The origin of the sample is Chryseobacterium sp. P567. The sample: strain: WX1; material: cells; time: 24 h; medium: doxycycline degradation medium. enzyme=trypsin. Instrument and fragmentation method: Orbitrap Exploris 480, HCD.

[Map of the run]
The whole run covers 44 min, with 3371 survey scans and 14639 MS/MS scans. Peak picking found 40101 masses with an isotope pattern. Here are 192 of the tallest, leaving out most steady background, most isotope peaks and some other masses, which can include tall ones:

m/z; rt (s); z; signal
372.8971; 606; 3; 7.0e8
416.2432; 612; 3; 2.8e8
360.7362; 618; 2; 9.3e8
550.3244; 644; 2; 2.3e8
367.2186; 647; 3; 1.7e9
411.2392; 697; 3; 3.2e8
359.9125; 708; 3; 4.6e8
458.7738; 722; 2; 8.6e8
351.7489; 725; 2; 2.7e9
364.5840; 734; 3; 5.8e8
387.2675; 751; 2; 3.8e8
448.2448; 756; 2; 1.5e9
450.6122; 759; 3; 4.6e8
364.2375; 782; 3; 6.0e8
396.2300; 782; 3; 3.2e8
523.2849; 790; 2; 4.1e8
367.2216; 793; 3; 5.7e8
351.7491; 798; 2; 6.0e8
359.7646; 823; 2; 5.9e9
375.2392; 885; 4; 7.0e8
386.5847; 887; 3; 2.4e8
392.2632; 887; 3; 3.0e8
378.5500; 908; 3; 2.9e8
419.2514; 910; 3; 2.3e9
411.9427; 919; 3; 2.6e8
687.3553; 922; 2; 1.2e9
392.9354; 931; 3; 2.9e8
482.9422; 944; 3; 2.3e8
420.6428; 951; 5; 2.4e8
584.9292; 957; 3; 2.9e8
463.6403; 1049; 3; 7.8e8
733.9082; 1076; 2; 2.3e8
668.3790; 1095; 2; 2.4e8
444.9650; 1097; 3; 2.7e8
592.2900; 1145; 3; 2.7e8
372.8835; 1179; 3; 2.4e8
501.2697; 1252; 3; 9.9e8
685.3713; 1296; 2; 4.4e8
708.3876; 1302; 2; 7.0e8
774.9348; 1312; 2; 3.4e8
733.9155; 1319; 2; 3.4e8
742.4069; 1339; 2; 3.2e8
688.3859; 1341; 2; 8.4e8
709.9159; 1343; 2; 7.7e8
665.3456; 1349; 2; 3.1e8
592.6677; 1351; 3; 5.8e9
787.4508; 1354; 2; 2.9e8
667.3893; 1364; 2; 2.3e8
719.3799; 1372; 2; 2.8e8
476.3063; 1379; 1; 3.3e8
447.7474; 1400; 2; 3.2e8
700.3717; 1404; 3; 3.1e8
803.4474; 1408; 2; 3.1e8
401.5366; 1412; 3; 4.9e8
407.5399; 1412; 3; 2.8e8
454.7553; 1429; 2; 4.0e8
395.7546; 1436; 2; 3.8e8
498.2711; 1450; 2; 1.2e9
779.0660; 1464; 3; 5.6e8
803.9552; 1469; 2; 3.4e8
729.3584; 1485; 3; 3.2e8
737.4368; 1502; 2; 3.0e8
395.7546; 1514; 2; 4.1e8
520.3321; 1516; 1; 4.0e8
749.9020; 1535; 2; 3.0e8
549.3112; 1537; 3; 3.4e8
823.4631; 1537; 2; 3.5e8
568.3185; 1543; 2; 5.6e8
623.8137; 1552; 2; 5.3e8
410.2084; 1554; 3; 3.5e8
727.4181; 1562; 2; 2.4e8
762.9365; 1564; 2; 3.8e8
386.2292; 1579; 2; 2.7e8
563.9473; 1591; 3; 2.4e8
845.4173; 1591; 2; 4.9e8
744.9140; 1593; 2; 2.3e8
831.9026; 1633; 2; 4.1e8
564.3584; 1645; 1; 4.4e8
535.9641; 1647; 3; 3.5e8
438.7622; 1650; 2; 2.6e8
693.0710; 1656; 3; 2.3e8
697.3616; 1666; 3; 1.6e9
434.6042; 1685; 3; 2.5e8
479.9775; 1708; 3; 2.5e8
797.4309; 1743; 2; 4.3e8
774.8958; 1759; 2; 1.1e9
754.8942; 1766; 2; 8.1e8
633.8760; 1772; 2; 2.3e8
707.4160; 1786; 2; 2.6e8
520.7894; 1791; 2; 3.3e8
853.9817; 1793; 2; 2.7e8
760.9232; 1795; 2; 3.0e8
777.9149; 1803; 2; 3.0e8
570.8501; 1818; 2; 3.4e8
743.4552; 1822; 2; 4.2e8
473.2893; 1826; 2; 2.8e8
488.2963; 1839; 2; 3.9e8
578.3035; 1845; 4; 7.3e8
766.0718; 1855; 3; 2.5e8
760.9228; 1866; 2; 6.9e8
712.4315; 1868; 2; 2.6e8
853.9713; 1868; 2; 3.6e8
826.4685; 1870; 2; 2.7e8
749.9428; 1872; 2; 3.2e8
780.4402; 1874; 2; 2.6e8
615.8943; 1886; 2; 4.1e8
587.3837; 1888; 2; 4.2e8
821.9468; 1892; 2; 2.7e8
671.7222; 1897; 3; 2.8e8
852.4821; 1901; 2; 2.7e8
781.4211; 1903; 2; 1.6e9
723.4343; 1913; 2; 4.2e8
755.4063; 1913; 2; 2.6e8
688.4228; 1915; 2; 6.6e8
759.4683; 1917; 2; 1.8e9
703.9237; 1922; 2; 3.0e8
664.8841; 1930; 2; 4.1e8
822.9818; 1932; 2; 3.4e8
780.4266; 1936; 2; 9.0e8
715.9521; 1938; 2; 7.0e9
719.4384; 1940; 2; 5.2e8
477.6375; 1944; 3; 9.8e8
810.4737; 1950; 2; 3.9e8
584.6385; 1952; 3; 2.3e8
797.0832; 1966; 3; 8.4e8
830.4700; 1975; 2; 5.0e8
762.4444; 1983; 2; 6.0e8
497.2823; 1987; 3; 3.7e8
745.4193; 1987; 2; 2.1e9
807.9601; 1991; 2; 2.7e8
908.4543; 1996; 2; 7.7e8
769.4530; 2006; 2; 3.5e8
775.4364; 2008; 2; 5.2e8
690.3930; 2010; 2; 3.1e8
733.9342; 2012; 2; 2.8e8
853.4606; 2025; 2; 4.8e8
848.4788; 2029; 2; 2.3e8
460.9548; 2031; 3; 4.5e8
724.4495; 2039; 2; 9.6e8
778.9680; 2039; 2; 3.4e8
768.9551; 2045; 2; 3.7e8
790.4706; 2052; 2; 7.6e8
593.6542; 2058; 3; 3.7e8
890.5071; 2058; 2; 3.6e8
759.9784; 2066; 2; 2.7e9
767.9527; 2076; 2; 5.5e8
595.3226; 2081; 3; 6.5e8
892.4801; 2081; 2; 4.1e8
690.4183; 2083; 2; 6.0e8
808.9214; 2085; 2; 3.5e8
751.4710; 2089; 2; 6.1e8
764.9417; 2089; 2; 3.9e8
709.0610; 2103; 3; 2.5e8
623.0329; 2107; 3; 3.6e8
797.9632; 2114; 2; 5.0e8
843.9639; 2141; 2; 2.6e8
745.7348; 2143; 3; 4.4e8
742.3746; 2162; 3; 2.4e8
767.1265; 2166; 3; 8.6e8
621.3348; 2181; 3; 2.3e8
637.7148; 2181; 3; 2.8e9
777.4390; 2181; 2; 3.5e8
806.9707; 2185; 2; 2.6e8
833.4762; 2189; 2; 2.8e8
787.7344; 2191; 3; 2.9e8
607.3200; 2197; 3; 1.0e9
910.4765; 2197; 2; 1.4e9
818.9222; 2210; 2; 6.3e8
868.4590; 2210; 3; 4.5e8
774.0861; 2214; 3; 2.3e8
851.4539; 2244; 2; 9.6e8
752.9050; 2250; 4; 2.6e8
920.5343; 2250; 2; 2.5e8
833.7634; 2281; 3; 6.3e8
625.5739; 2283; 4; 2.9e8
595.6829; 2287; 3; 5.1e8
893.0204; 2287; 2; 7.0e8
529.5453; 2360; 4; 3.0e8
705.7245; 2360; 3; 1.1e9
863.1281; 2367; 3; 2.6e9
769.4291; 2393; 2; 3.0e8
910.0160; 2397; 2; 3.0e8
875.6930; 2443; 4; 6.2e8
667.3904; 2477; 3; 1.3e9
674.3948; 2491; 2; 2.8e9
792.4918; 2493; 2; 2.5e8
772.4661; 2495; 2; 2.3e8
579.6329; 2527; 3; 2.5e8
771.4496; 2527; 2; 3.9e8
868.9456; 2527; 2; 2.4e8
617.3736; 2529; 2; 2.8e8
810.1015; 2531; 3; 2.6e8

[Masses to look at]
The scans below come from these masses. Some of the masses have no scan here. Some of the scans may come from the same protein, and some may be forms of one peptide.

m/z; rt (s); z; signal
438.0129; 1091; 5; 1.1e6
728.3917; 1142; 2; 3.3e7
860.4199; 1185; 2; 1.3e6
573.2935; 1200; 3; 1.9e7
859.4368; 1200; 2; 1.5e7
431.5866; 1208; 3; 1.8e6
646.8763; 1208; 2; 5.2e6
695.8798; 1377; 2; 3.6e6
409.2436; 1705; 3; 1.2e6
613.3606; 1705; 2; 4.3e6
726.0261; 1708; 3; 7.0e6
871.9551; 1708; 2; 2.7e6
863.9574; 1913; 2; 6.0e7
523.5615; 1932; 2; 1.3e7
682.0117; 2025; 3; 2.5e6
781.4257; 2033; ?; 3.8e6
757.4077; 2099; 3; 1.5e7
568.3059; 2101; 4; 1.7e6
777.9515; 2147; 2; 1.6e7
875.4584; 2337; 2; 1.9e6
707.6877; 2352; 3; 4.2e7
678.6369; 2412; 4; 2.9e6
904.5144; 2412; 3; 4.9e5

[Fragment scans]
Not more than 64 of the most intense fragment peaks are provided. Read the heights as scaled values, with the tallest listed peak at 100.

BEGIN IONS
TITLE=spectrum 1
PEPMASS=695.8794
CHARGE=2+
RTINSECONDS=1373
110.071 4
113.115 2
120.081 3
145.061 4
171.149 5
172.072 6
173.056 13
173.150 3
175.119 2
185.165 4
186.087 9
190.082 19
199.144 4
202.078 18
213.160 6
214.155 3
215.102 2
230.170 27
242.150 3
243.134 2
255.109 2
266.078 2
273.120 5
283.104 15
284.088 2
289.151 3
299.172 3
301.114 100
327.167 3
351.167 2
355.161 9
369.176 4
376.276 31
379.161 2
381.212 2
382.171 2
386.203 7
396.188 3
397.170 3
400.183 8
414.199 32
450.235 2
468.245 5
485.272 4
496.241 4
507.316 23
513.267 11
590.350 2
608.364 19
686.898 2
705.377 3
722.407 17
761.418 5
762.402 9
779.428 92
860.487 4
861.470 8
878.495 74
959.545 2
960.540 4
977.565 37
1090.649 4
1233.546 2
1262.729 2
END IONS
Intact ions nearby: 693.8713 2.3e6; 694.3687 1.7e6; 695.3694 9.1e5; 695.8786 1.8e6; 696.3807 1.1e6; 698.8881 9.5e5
ID: DGQIVVGNTMK(+229.16)
Est. probability: 0.99
Alternative assignments: none in contention
Labelled peaks: {"b3": 301.114, "y5": 779.428, "y6": 878.495, "y7": 977.565, "b4": 414.199, "y1": 376.276, "intact tag": 230.170, "y2": 507.316, "y3": 608.364, "y4": 722.407, "b3-18": 283.104, "b2": 173.056, "b5": 513.267, "int GQ": 186.087, "y5-17": 762.402, "y6-17": 861.470, "a4": 386.203, "int GN": 172.072, "int IV": 213.160, "y5-18": 761.418, "int VV-28": 171.149, "a3": 273.120, "y8": 1090.649, "b5-17": 496.241, "a5": 485.272, "a2": 145.061, "int IV-28": 185.165, "y6-18": 860.487, "y7-17": 960.540, "int VV": 199.144, "b4-17": 397.170, "y4-17": 705.377, "int GQI": 299.172, "b4-18": 396.188, "int QI": 242.150, "int QI-28": 214.155, "y3-18": 590.350, "y5-18(2+)": 381.212, "b3-17": 284.088}

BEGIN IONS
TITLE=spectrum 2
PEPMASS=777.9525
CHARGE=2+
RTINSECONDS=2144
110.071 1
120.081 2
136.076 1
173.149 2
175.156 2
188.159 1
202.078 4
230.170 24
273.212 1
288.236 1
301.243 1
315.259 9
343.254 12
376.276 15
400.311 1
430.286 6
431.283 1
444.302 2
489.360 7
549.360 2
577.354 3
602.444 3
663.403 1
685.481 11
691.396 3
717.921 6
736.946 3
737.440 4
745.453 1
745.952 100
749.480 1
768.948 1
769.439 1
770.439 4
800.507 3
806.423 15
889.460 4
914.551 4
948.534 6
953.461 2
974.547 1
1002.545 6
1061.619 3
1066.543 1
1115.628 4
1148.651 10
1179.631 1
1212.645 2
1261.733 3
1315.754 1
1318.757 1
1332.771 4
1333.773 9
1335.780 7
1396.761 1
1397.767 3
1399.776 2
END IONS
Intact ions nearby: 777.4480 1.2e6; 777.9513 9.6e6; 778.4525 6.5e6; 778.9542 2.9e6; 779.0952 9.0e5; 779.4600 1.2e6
ID: (+229.16)-ISFNDM(+15.99)IIK(+229.16)
Est. probability: 0.99
Alternative assignments: none in contention
Labelled peaks: {"prec-64(2+)": 745.952, "intact tag": 230.170, "y1": 376.276, "b5": 806.423, "b1": 343.254, "y4-64": 685.481, "y8-64": 1148.651, "a1": 315.259, "y2": 489.360, "b7-64": 1002.545, "b2": 430.286, "b6-64": 889.460, "b8-64": 1115.628, "y6-64": 914.551, "y7-64": 1061.619, "y3": 602.444, "b4": 691.396, "b3": 577.354, "y5-64": 800.507, "a3": 549.360, "y8": 1212.645, "b6": 953.461, "imm. F": 120.081, "b7": 1066.543, "y4": 749.480, "a4": 663.403, "prec-18(2+)": 768.948, "b8": 1179.631, "prec-17(2+)": 769.439}

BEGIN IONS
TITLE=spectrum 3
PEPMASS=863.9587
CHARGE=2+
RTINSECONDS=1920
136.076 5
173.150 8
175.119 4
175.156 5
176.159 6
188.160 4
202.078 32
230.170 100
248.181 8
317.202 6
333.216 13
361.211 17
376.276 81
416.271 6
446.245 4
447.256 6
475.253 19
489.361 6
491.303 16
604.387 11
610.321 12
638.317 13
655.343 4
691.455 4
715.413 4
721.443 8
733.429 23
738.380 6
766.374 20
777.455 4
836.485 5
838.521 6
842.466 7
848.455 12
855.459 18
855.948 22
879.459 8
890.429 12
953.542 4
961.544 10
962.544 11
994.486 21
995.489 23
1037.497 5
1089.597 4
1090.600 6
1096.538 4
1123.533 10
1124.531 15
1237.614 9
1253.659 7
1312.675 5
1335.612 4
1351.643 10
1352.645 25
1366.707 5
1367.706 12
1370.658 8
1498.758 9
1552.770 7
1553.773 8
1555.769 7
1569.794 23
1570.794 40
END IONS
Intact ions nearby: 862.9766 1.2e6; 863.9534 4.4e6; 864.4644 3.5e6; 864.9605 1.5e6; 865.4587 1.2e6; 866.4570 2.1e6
ID: (+229.16)-MNYQLDEIDK(+229.16)
Est. probability: 0.99
Alternative assignments: none in contention
Labelled peaks: {"intact tag": 230.170, "y1": 376.276, "y4": 733.429, "b6 isotope": 995.489, "b6": 994.486, "b4": 766.374, "b2": 475.253, "b1": 361.211, "y2": 491.303, "b3": 638.317, "a1": 333.216, "a3": 610.321, "y5": 848.455, "y3": 604.387, "y6 isotope": 962.544, "y6": 961.544, "b9": 1351.643, "b7": 1123.533, "b5": 879.459, "a4": 738.380, "y7 isotope": 1090.600, "a2": 447.256, "y9": 1366.707, "imm. Y": 136.076, "y7": 1089.597, "y4-18": 715.413}

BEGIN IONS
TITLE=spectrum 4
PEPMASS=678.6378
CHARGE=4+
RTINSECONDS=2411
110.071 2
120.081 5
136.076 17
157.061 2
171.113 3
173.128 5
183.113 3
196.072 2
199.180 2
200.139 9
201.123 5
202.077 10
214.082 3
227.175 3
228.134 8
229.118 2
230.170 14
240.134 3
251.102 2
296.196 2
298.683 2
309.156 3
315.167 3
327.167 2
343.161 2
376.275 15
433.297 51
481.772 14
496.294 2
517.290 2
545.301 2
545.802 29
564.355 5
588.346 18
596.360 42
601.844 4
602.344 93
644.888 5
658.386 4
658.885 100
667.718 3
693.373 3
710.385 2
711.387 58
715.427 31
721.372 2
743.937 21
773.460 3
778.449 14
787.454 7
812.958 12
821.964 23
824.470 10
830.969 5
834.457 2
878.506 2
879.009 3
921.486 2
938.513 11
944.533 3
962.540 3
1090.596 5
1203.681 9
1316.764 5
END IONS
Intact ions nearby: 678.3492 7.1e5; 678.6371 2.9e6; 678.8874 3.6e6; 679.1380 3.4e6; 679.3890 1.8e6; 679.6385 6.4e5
ID: (+229.16)-K(+229.16)MEDAGIILGSSLNIDYGK(+229.16)
Est. probability: 0.99
Alternative assignments: none in contention
Labelled peaks: {"b8(2+)": 658.885, "b7(2+)": 602.344, "y4": 711.387, "y2": 433.297, "y3": 596.360, "b9(2+)": 715.427, "b6(2+)": 545.802, "b12-18(2+)": 821.964, "b10(2+)": 743.937, "imm. Y": 136.076, "y1": 376.275, "b11-18(2+)": 778.449, "intact tag": 230.170, "b4(2+)": 481.772, "y6": 938.513, "y5": 824.470, "b7": 1203.681, "int LN-28": 200.139, "int LN": 228.134, "b11(2+)": 787.454, "b6": 1090.596, "b8": 1316.764, "int SL-28": 173.128, "b12(2+)": 830.969, "int SL": 201.123, "int SL-18": 183.113, "b13-18(2+) isotope": 879.009, "y4-18": 693.373, "int SLN": 315.167, "b14(2+)": 944.533, "int GI": 171.113, "b4": 962.540, "int II": 227.175, "b5(2+)": 517.290, "b13-18(2+)": 878.506, "y6-17": 921.486, "int NID": 343.161, "int II-28": 199.180, "int ID": 229.118, "y3(2+)": 298.683}

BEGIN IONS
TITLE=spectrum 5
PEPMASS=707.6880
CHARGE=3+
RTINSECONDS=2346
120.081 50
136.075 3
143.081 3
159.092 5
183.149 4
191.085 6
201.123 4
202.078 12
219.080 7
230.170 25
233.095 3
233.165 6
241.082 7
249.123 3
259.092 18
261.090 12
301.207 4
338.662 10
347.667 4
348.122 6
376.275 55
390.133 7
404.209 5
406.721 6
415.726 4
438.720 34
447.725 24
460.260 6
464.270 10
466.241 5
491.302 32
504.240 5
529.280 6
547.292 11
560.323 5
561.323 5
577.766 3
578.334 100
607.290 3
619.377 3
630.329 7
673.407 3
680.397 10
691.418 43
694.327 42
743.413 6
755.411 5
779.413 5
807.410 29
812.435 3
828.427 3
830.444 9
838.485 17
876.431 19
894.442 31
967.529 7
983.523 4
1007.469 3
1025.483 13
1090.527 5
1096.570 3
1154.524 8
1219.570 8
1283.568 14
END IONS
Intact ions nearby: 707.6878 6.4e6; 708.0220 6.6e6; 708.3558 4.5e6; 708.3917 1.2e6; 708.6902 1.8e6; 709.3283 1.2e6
ID: (+229.16)-TESM(+15.99)ISMEEFLSDK(+229.16)
Est. probability: 0.99
Alternative assignments: none in contention
Labelled peaks: {"y3": 578.334, "y1": 376.275, "imm. F": 120.081, "y4": 691.418, "b4": 694.327, "y2": 491.302, "b6": 894.442, "b5": 807.410, "intact tag": 230.170, "b6-18": 876.431, "int EE": 259.092, "y5": 838.485, "b9": 1283.568, "b7": 1025.483, "int ME": 261.090, "b3": 547.292, "b6-64": 830.444, "b9-64": 1219.570, "b8": 1154.524, "b4-64": 630.329, "int MEE": 390.133, "int SM": 219.080, "y6": 967.529, "int EE-18": 241.082, "int SME": 348.122, "int SM-28": 191.085, "b5-64": 743.413, "b3-18": 529.280, "b2": 460.260, "b8-64": 1090.527, "y3-18": 560.323, "a5": 779.413, "int IS": 201.123, "y7": 1096.570, "b7-18": 1007.469, "y4-18": 673.407, "int ME-28": 233.095}

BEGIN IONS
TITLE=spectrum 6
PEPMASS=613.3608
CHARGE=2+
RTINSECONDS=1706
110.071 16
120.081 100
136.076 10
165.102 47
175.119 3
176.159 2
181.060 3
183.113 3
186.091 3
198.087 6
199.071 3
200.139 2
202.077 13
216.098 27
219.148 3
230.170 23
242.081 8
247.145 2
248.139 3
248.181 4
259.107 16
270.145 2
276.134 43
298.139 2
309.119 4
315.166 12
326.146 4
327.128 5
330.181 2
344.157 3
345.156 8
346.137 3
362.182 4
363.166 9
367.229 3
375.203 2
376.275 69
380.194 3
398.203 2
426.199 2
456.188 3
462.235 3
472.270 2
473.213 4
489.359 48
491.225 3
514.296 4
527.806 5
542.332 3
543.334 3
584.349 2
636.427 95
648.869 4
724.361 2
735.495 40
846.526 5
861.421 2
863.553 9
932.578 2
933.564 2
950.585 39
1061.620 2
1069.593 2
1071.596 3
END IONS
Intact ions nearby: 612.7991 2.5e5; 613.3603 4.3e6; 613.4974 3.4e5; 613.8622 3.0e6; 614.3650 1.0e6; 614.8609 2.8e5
ID: FQSQVFIK(+229.16)
Est. probability: 0.99
Alternative assignments: none in contention
Labelled peaks: {"imm. F": 120.081, "y3": 636.427, "y1": 376.275, "y2": 489.359, "b2": 276.134, "y4": 735.495, "y6": 950.585, "int QS": 216.098, "intact tag": 230.170, "b2-17": 259.107, "int SQV": 315.166, "y5": 863.553, "b3": 363.166, "b3-18": 345.156, "int QS-18": 198.087, "y5-17": 846.526, "int QSQ-18": 326.146, "b4-18": 473.213, "int QSQ": 344.157, "a2": 248.139, "int VF-28": 219.148, "int SQVF": 462.235, "b4": 491.225, "b3-17": 346.137, "y7-17": 1061.620, "int VF": 247.145, "y6-18": 932.578, "int QVF": 375.203, "y6-17": 933.564}

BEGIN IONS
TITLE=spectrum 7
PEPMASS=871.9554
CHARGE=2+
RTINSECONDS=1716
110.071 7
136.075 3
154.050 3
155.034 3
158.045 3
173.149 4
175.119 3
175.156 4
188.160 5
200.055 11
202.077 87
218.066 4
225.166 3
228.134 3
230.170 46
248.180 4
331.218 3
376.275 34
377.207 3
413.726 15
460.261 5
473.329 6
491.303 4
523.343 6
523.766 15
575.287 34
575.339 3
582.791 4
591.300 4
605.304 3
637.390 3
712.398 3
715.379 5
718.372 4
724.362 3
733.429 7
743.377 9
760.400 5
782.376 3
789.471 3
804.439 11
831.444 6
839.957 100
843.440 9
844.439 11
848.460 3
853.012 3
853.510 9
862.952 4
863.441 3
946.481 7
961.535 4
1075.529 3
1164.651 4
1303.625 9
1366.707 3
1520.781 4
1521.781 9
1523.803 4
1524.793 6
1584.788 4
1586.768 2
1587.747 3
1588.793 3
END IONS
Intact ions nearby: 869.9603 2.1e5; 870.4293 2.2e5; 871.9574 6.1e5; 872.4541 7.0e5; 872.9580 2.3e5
Relative to scan 3, the neutral mass is about 15.99 Da heavier. Recurring here: that scan's y1, y2, y4, y5, y6 and y9. Shifted by that mass: that scan's b1 to 377.207, b4 to 782.376.
ID: (+229.16)-M(+15.99)NYQLDEIDK(+229.16)
Est. probability: 0.90
Alternative assignments: none in contention
Labelled peaks: {"prec-64(2+)": 839.957, "intact tag": 230.170, "y1": 376.275, "y4": 733.429, "b6-64": 946.481, "y5-17": 831.444, "y2": 491.303, "prec-18(2+)": 862.952, "y6": 961.535, "b4-64": 718.372, "imm. Y": 136.075, "b7-64": 1075.529, "y9": 1366.707, "y5": 848.460, "b4": 782.376, "prec-17(2+)": 863.441, "b1": 377.207}

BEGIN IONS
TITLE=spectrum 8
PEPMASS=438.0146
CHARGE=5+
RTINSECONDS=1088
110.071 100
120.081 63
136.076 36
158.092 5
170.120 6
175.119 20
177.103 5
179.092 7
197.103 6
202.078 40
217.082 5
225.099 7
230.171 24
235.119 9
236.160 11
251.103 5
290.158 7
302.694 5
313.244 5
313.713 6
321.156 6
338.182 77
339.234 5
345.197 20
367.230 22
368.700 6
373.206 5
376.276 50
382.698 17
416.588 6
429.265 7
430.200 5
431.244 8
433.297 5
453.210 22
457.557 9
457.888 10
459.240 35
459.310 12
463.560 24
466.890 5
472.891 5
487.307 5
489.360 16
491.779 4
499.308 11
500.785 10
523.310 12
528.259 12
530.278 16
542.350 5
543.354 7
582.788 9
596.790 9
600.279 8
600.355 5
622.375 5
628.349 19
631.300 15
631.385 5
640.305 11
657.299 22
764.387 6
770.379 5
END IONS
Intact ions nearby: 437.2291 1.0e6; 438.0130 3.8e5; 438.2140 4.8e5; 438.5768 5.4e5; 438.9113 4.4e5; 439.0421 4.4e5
ID: (+229.16)-DNAPHYQHSHIGFN(+0.98)YR
Est. probability: 0.99
Alternative assignments: none in contention
Labelled peaks: {"imm. H": 110.071, "y2": 338.182, "imm. F": 120.081, "imm. Y": 136.076, "b2": 459.240, "intact tag": 230.171, "y5": 657.299, "y3": 453.210, "b1": 345.197, "y1": 175.119, "b5(2+)": 382.698, "b3": 530.278, "b9-18(2+)": 631.300, "b7(2+)": 528.259, "b9(2+)": 640.305, "int PH": 235.119, "b8(2+)": 596.790, "y4": 600.279, "a2": 431.244, "int HS": 225.099, "y2-17": 321.156, "b5": 764.387, "int HS-28": 197.103, "y6": 770.379, "b10(3+)": 472.891, "y1-17": 158.092}

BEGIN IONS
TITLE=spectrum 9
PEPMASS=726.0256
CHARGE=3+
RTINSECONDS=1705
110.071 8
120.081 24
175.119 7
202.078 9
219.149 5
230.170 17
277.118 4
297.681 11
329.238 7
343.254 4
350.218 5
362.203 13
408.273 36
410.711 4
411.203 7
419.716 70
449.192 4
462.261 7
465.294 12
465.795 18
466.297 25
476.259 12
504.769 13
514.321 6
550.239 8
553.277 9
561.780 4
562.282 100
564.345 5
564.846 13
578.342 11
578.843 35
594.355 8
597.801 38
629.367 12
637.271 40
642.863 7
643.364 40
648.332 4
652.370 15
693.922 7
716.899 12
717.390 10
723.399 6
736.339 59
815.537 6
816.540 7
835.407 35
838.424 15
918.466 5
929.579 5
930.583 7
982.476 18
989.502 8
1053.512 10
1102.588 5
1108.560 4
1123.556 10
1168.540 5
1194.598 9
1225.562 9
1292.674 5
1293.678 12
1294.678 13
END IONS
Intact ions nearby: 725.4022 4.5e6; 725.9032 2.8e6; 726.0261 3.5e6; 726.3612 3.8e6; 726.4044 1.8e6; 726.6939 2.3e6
ID: (+229.16)-VHQEDLGDAFVVSTC(+57.02)NR
Est. probability: 0.99
Alternative assignments: none in contention
Labelled peaks: {"b8(2+)": 562.282, "b5(2+)": 419.716, "y6": 736.339, "y5": 637.271, "b9(2+)": 597.801, "y7": 835.407, "b2": 466.297, "imm. F": 120.081, "y8": 982.476, "intact tag": 230.170, "b5": 838.424, "b7(2+)": 504.769, "b4(2+)": 362.203, "b6(2+)": 476.259, "b3(2+)": 297.681, "b8": 1123.556, "y9": 1053.512, "y11": 1225.562, "b8-18(2+)": 553.277, "b9": 1194.598, "y4": 550.239, "imm. H": 110.071, "b3": 594.355, "y1": 175.119, "b1": 329.238, "b5-17(2+)": 411.203, "b4": 723.399, "y10": 1168.540, "y3": 449.192, "b5-18(2+)": 410.711}

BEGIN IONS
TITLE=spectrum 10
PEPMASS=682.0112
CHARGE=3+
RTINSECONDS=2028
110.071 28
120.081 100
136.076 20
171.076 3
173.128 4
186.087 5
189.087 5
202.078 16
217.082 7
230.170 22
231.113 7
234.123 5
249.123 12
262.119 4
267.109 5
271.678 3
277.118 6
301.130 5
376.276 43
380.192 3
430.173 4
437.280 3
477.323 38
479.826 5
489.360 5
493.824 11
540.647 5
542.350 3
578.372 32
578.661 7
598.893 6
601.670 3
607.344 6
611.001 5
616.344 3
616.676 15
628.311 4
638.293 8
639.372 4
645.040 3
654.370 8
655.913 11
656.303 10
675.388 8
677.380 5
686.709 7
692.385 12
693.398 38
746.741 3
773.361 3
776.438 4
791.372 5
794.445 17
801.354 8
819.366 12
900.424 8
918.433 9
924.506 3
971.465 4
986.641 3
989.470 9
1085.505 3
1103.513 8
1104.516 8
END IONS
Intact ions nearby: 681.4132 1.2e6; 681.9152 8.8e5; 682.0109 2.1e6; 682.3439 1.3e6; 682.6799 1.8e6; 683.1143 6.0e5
ID: EFLEHYVANFTDTTK(+229.16)
Est. probability: 0.99
Alternative assignments: none in contention
Labelled peaks: {"imm. F": 120.081, "y1": 376.276, "y2": 477.323, "y4": 693.398, "y3": 578.372, "imm. H": 110.071, "intact tag": 230.170, "imm. Y": 136.076, "y5": 794.445, "b6": 819.366, "a2": 249.123, "b5": 656.303, "b7": 918.433, "b8": 989.470, "y4-18": 675.388, "b9 isotope": 1104.516, "b9": 1103.513, "b5-18": 638.293, "b6-18": 801.354, "b7-18": 900.424, "int TD": 217.082, "b2": 277.118, "int TD-28": 189.087, "int NF-28": 234.123, "int EH": 267.109, "int AN": 186.087, "int HY": 301.130, "a6": 791.372, "y5-18": 776.438, "int NF": 262.119, "b8-18": 971.465, "int EHY": 430.173, "a5": 628.311, "b9-18": 1085.505, "int LEH": 380.192}

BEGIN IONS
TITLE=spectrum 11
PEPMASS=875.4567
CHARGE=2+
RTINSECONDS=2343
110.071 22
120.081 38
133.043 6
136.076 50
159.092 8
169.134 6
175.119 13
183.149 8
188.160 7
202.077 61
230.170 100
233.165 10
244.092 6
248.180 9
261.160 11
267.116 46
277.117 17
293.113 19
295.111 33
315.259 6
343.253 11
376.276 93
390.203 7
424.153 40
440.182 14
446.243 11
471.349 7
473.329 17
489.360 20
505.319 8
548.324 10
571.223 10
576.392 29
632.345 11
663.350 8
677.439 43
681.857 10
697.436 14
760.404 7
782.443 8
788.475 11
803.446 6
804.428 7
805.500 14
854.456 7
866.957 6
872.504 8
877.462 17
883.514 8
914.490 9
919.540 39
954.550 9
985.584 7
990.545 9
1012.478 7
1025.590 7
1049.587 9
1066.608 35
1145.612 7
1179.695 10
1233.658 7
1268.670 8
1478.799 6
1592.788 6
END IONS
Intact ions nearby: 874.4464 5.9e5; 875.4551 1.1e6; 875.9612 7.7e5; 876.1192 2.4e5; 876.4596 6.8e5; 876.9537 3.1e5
ID: MYEFLFNQTSIK(+229.16)
Est. probability: 0.99
Alternative assignments: none in contention
Labelled peaks: {"intact tag": 230.170, "y1": 376.276, "imm. Y": 136.076, "a2": 267.116, "y4": 677.439, "b3": 424.153, "y6": 919.540, "imm. F": 120.081, "y7": 1066.608, "b2": 295.111, "y3": 576.392, "y2": 489.360, "int YE": 293.113, "int EF": 277.117, "int YEF": 440.182, "y5": 805.500, "int FL": 261.160, "y5-17": 788.475, "y8": 1179.695, "int FL-28": 233.165, "b4": 571.223, "y7-17": 1049.587, "y2-18": 471.349, "int EFL": 390.203}

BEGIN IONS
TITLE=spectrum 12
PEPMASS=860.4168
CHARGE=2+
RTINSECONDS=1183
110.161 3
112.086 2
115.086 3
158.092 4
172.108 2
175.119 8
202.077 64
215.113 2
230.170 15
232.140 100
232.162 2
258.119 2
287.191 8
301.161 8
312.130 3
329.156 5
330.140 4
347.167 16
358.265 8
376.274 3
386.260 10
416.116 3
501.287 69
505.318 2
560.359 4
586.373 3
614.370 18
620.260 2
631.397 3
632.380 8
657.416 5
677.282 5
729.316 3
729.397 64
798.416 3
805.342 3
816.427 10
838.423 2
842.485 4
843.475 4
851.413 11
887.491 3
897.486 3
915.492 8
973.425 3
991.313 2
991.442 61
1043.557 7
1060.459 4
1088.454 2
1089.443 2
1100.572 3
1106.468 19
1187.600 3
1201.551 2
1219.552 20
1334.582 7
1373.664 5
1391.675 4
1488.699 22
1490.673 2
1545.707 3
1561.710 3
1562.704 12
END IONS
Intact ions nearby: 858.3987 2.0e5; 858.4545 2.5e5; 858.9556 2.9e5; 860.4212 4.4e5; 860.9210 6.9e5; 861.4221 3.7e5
ID: (+229.16)-GVDIN(+0.98)SVQGSGEN(+0.98)GR
Est. probability: 0.99
Alternative assignments: none in contention
Labelled peaks: {"y2": 232.140, "b3": 501.287, "b5": 729.397, "y10": 991.442, "b13": 1488.699, "y12": 1219.552, "y11": 1106.468, "b4": 614.370, "y3": 347.167, "intact tag": 230.170, "prec-18(2+)": 851.413, "b6": 816.427, "b2": 386.260, "y1": 175.119, "b1": 287.191, "a2": 358.265, "b7": 915.492, "b8": 1043.557, "y13": 1334.582, "b12": 1373.664, "y7": 677.282, "y3-18": 329.156, "y1-17": 158.092, "y3-17": 330.140, "y10-18": 973.425, "b6-18": 798.416, "b7-18": 897.486, "b9": 1100.572, "y8": 805.342, "a4": 586.373, "b14": 1545.707, "b10": 1187.600, "y11-18": 1088.454, "imm. R-17": 112.086, "y11-17": 1089.443, "y2-17": 215.113, "y12-18": 1201.551, "y6": 620.260}

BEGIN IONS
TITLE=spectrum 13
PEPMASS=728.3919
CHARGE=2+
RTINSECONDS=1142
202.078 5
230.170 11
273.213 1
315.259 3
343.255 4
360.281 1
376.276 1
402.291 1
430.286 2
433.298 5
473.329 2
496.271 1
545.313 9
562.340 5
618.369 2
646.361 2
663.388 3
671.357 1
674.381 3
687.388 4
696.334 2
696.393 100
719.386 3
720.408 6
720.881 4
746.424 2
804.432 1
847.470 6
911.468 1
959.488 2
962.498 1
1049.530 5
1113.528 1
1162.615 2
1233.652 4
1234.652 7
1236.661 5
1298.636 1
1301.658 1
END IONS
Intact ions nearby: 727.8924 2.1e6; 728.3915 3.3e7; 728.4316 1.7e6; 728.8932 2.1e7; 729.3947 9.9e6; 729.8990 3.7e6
ID: (+229.16)-LSDTM(+15.99)TEGK(+229.16)
Est. probability: 0.99
Alternative assignments: none in contention
Labelled peaks: {"prec-64(2+)": 696.393, "intact tag": 230.170, "b3": 545.313, "y6-64": 847.470, "y8-64": 1049.530, "y3": 562.340, "y2": 433.298, "b1": 343.255, "prec-18(2+)": 719.386, "a1": 315.259, "y4": 663.388, "y5-64": 746.424, "b7-64": 959.488, "b4": 646.361, "b2": 430.286, "a4": 618.369, "y6": 911.468, "y7-64": 962.498, "a2": 402.291, "y1": 376.276, "y8": 1113.528}

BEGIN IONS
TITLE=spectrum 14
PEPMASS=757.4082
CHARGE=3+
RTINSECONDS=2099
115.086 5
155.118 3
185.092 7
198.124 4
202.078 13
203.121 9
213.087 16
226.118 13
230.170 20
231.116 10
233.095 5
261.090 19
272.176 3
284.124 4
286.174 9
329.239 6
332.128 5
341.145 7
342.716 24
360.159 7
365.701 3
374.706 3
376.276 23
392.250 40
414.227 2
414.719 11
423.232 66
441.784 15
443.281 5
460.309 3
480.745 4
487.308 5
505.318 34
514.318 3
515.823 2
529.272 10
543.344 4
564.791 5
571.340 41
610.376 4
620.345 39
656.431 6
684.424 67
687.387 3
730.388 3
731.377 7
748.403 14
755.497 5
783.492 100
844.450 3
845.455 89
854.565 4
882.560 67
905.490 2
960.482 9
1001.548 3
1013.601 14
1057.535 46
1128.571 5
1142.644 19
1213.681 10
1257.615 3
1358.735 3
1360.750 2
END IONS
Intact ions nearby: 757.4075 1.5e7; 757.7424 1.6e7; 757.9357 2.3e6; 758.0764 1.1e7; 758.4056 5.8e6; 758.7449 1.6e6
ID: (+229.16)-VNQLVVMEAPDPQDEK(+229.16)
Est. probability: 0.99
Alternative assignments: none in contention
Labelled peaks: {"b5": 783.492, "y5": 845.455, "b4": 684.424, "b6": 882.560, "y5(2+)": 423.232, "y7": 1057.535, "b3": 571.340, "y3": 620.345, "y2": 505.318, "y1": 376.276, "intact tag": 230.170, "int ME": 261.090, "b8": 1142.644, "int PD": 213.087, "b7": 1013.601, "y4": 748.403, "int PQ": 226.118, "y5-17(2+)": 414.719, "int VM": 231.116, "y7(2+)": 529.272, "b9": 1213.681, "int VM-28": 203.121, "y6": 960.482, "int VME": 360.159, "y4-17": 731.377, "int PD-28": 185.092, "int DPQ": 341.145, "a4": 656.431, "b1": 329.239, "y8": 1128.571, "b2": 443.281, "a5": 755.497, "int MEA": 332.128, "y2-18": 487.308, "int ME-28": 233.095, "y8(2+)": 564.791, "y6(2+)": 480.745, "int PQ-28": 198.124, "a3": 543.344, "int APD": 284.124, "a6": 854.565, "y4-18(2+)": 365.701, "y4(2+)": 374.706, "y9": 1257.615, "y4-18": 730.388, "y5-18(2+)": 414.227}

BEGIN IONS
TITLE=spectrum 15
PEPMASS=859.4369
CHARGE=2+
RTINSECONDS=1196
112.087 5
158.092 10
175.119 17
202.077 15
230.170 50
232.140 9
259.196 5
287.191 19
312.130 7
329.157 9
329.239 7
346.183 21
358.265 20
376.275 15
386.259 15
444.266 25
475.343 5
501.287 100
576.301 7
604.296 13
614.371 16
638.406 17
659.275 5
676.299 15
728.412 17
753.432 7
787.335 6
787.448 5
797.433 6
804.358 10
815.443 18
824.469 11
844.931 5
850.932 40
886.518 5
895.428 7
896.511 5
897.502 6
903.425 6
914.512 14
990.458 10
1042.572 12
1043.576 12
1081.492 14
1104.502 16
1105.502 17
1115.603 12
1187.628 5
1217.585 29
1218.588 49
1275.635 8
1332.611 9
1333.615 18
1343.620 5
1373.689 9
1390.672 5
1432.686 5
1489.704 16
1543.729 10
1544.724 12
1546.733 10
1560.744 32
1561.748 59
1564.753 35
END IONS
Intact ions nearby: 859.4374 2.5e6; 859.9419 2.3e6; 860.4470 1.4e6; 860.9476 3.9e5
Compared with scan 12, the neutral mass is about 1.96 Da lighter. Shared peaks include scan 12's b1, b2, b3, b4, y1 and y2. Shifted by that mass: scan 12's y11 to 1104.502, y12 to 1217.585, y13 to 1332.611.
ID: (+229.16)-GVDINSVQGSGENGR
Est. probability: 0.99
Alternative assignments: none in contention
Labelled peaks: {"b3": 501.287, "intact tag": 230.170, "y12": 1217.585, "y3": 346.183, "a2": 358.265, "b1": 287.191, "b6": 815.443, "y11 isotope": 1105.502, "y1": 175.119, "b5": 728.412, "y11": 1104.502, "b4": 614.371, "b2": 386.259, "y7": 676.299, "b7": 914.512, "b8 isotope": 1043.576, "b8": 1042.572, "y10": 990.458, "y1-17": 158.092, "y8": 804.358, "y13": 1332.611, "y3-17": 329.157, "y2": 232.140, "y9": 903.425, "y8-17": 787.335, "b6-18": 797.433, "a6": 787.448, "a1": 259.196, "imm. R-17": 112.087, "a7": 886.518, "y7-17": 659.275}

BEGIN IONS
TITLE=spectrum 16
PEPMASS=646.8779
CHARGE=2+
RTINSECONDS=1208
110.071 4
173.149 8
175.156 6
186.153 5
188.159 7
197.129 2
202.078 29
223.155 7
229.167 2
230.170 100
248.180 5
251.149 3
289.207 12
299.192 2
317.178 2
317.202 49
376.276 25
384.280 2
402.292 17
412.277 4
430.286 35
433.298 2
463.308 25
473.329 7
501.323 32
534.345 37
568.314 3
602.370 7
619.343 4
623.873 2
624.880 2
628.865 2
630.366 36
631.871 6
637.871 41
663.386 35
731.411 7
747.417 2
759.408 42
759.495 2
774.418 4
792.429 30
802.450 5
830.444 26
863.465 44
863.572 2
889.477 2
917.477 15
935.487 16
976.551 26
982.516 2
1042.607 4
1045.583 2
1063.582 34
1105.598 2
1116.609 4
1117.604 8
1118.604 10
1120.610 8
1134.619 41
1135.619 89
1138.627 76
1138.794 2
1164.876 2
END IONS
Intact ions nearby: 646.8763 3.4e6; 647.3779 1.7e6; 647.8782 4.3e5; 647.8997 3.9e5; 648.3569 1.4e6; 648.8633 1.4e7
ID: (+229.16)-SLAEEASK(+229.16)
Est. probability: 0.99
Alternative assignments: none in contention
Labelled peaks: {"intact tag": 230.170, "b1": 317.202, "y6": 863.465, "b5": 759.408, "prec-18(2+)": 637.871, "y3": 534.345, "b4": 630.366, "b2": 430.286, "y4": 663.386, "b3": 501.323, "y5": 792.429, "b6": 830.444, "y7": 976.551, "y1": 376.276, "y2": 463.308, "a2": 402.292, "b7": 917.477, "a1": 289.207, "a5": 731.411, "a3": 473.329, "a4": 602.370, "a6": 802.450, "y5-18": 774.418, "b2-18": 412.277, "a7": 889.477}

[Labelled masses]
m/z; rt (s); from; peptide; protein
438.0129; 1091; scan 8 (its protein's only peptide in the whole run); (+229.16)-DNAPHYQHSHIGFN(+0.98)YR; GDP-perosamine synthase (A0A411DJP1) (rests on one peptide)
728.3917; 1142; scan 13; (+229.16)-LSDTM(+15.99)TEGK(+229.16); Dihydrolipoamide acetyltransferase component of pyruvate dehydrogenase complex (A0A411DTF4)
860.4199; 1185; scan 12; (+229.16)-GVDIN(+0.98)SVQGSGEN(+0.98)GR; Dihydrolipoamide acetyltransferase component of pyruvate dehydrogenase complex (A0A411DTF4)
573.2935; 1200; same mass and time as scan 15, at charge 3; (+229.16)-GVDINSVQGSGENGR; Dihydrolipoamide acetyltransferase component of pyruvate dehydrogenase complex (A0A411DTF4)
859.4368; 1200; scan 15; (+229.16)-GVDINSVQGSGENGR; Dihydrolipoamide acetyltransferase component of pyruvate dehydrogenase complex (A0A411DTF4)
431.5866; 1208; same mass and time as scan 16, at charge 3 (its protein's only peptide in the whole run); (+229.16)-SLAEEASK(+229.16); coaBC (rests on one peptide)
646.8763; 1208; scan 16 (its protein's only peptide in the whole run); (+229.16)-SLAEEASK(+229.16); coaBC (rests on one peptide)
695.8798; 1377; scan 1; DGQIVVGNTMK(+229.16); Dihydrolipoamide acetyltransferase component of pyruvate dehydrogenase complex (A0A411DTF4)
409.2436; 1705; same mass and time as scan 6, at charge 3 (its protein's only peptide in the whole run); FQSQVFIK(+229.16); TonB-dependent receptor (A0A411DJE1) (rests on one peptide)
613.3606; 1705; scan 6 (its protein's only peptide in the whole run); FQSQVFIK(+229.16); TonB-dependent receptor (A0A411DJE1) (rests on one peptide)
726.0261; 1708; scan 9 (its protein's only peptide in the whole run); (+229.16)-VHQEDLGDAFVVSTC(+57.02)NR; hemA (rests on one peptide)
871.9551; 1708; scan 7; (+229.16)-M(+15.99)NYQLDEIDK(+229.16); AsnC family transcriptional regulator (A0A411DQ01)
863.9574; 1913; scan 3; (+229.16)-MNYQLDEIDK(+229.16); AsnC family transcriptional regulator (A0A411DQ01)
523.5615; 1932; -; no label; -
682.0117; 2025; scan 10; EFLEHYVANFTDTTK(+229.16); Alpha/beta hydrolase (A0A411DKU3)
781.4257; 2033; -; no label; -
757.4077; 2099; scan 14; (+229.16)-VNQLVVMEAPDPQDEK(+229.16); Alpha/beta hydrolase (A0A411DKU3)
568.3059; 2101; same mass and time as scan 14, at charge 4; (+229.16)-VNQLVVMEAPDPQDEK(+229.16); Alpha/beta hydrolase (A0A411DKU3)
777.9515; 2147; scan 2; (+229.16)-ISFNDM(+15.99)IIK(+229.16); Dihydrolipoamide acetyltransferase component of pyruvate dehydrogenase complex (A0A411DTF4)
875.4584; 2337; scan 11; MYEFLFNQTSIK(+229.16); Alpha/beta hydrolase (A0A411DKU3)
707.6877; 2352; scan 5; (+229.16)-TESM(+15.99)ISMEEFLSDK(+229.16); AsnC family transcriptional regulator (A0A411DQ01)
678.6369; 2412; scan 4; (+229.16)-K(+229.16)MEDAGIILGSSLNIDYGK(+229.16); AsnC family transcriptional regulator (A0A411DQ01)
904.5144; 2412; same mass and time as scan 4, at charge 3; (+229.16)-K(+229.16)MEDAGIILGSSLNIDYGK(+229.16); AsnC family transcriptional regulator (A0A411DQ01)

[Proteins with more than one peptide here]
- Scans 1, 2, 12, 13 and 15: 4 peptides of Dihydrolipoamide acetyltransferase component of pyruvate dehydrogenase complex (EU348_21620, A0A411DTF4, Chryseobacterium indologenes). These scans cover residues 10-18, 258-272, 360-368 and 487-497 of its 531 residues.
- Scans 3, 4, 5 and 7: 3 peptides of AsnC family transcriptional regulator (EU348_15220, A0A411DQ01, Chryseobacterium indologenes). These scans cover residues 1-10, 44-62 and 134-147 of its 156 residues.
- Scans 10, 11 and 14: 3 peptides of Alpha/beta hydrolase (EU348_06895, A0A411DKU3, Chryseobacterium indologenes). These scans cover residues 113-128, 139-153 and 167-178 of its 260 residues.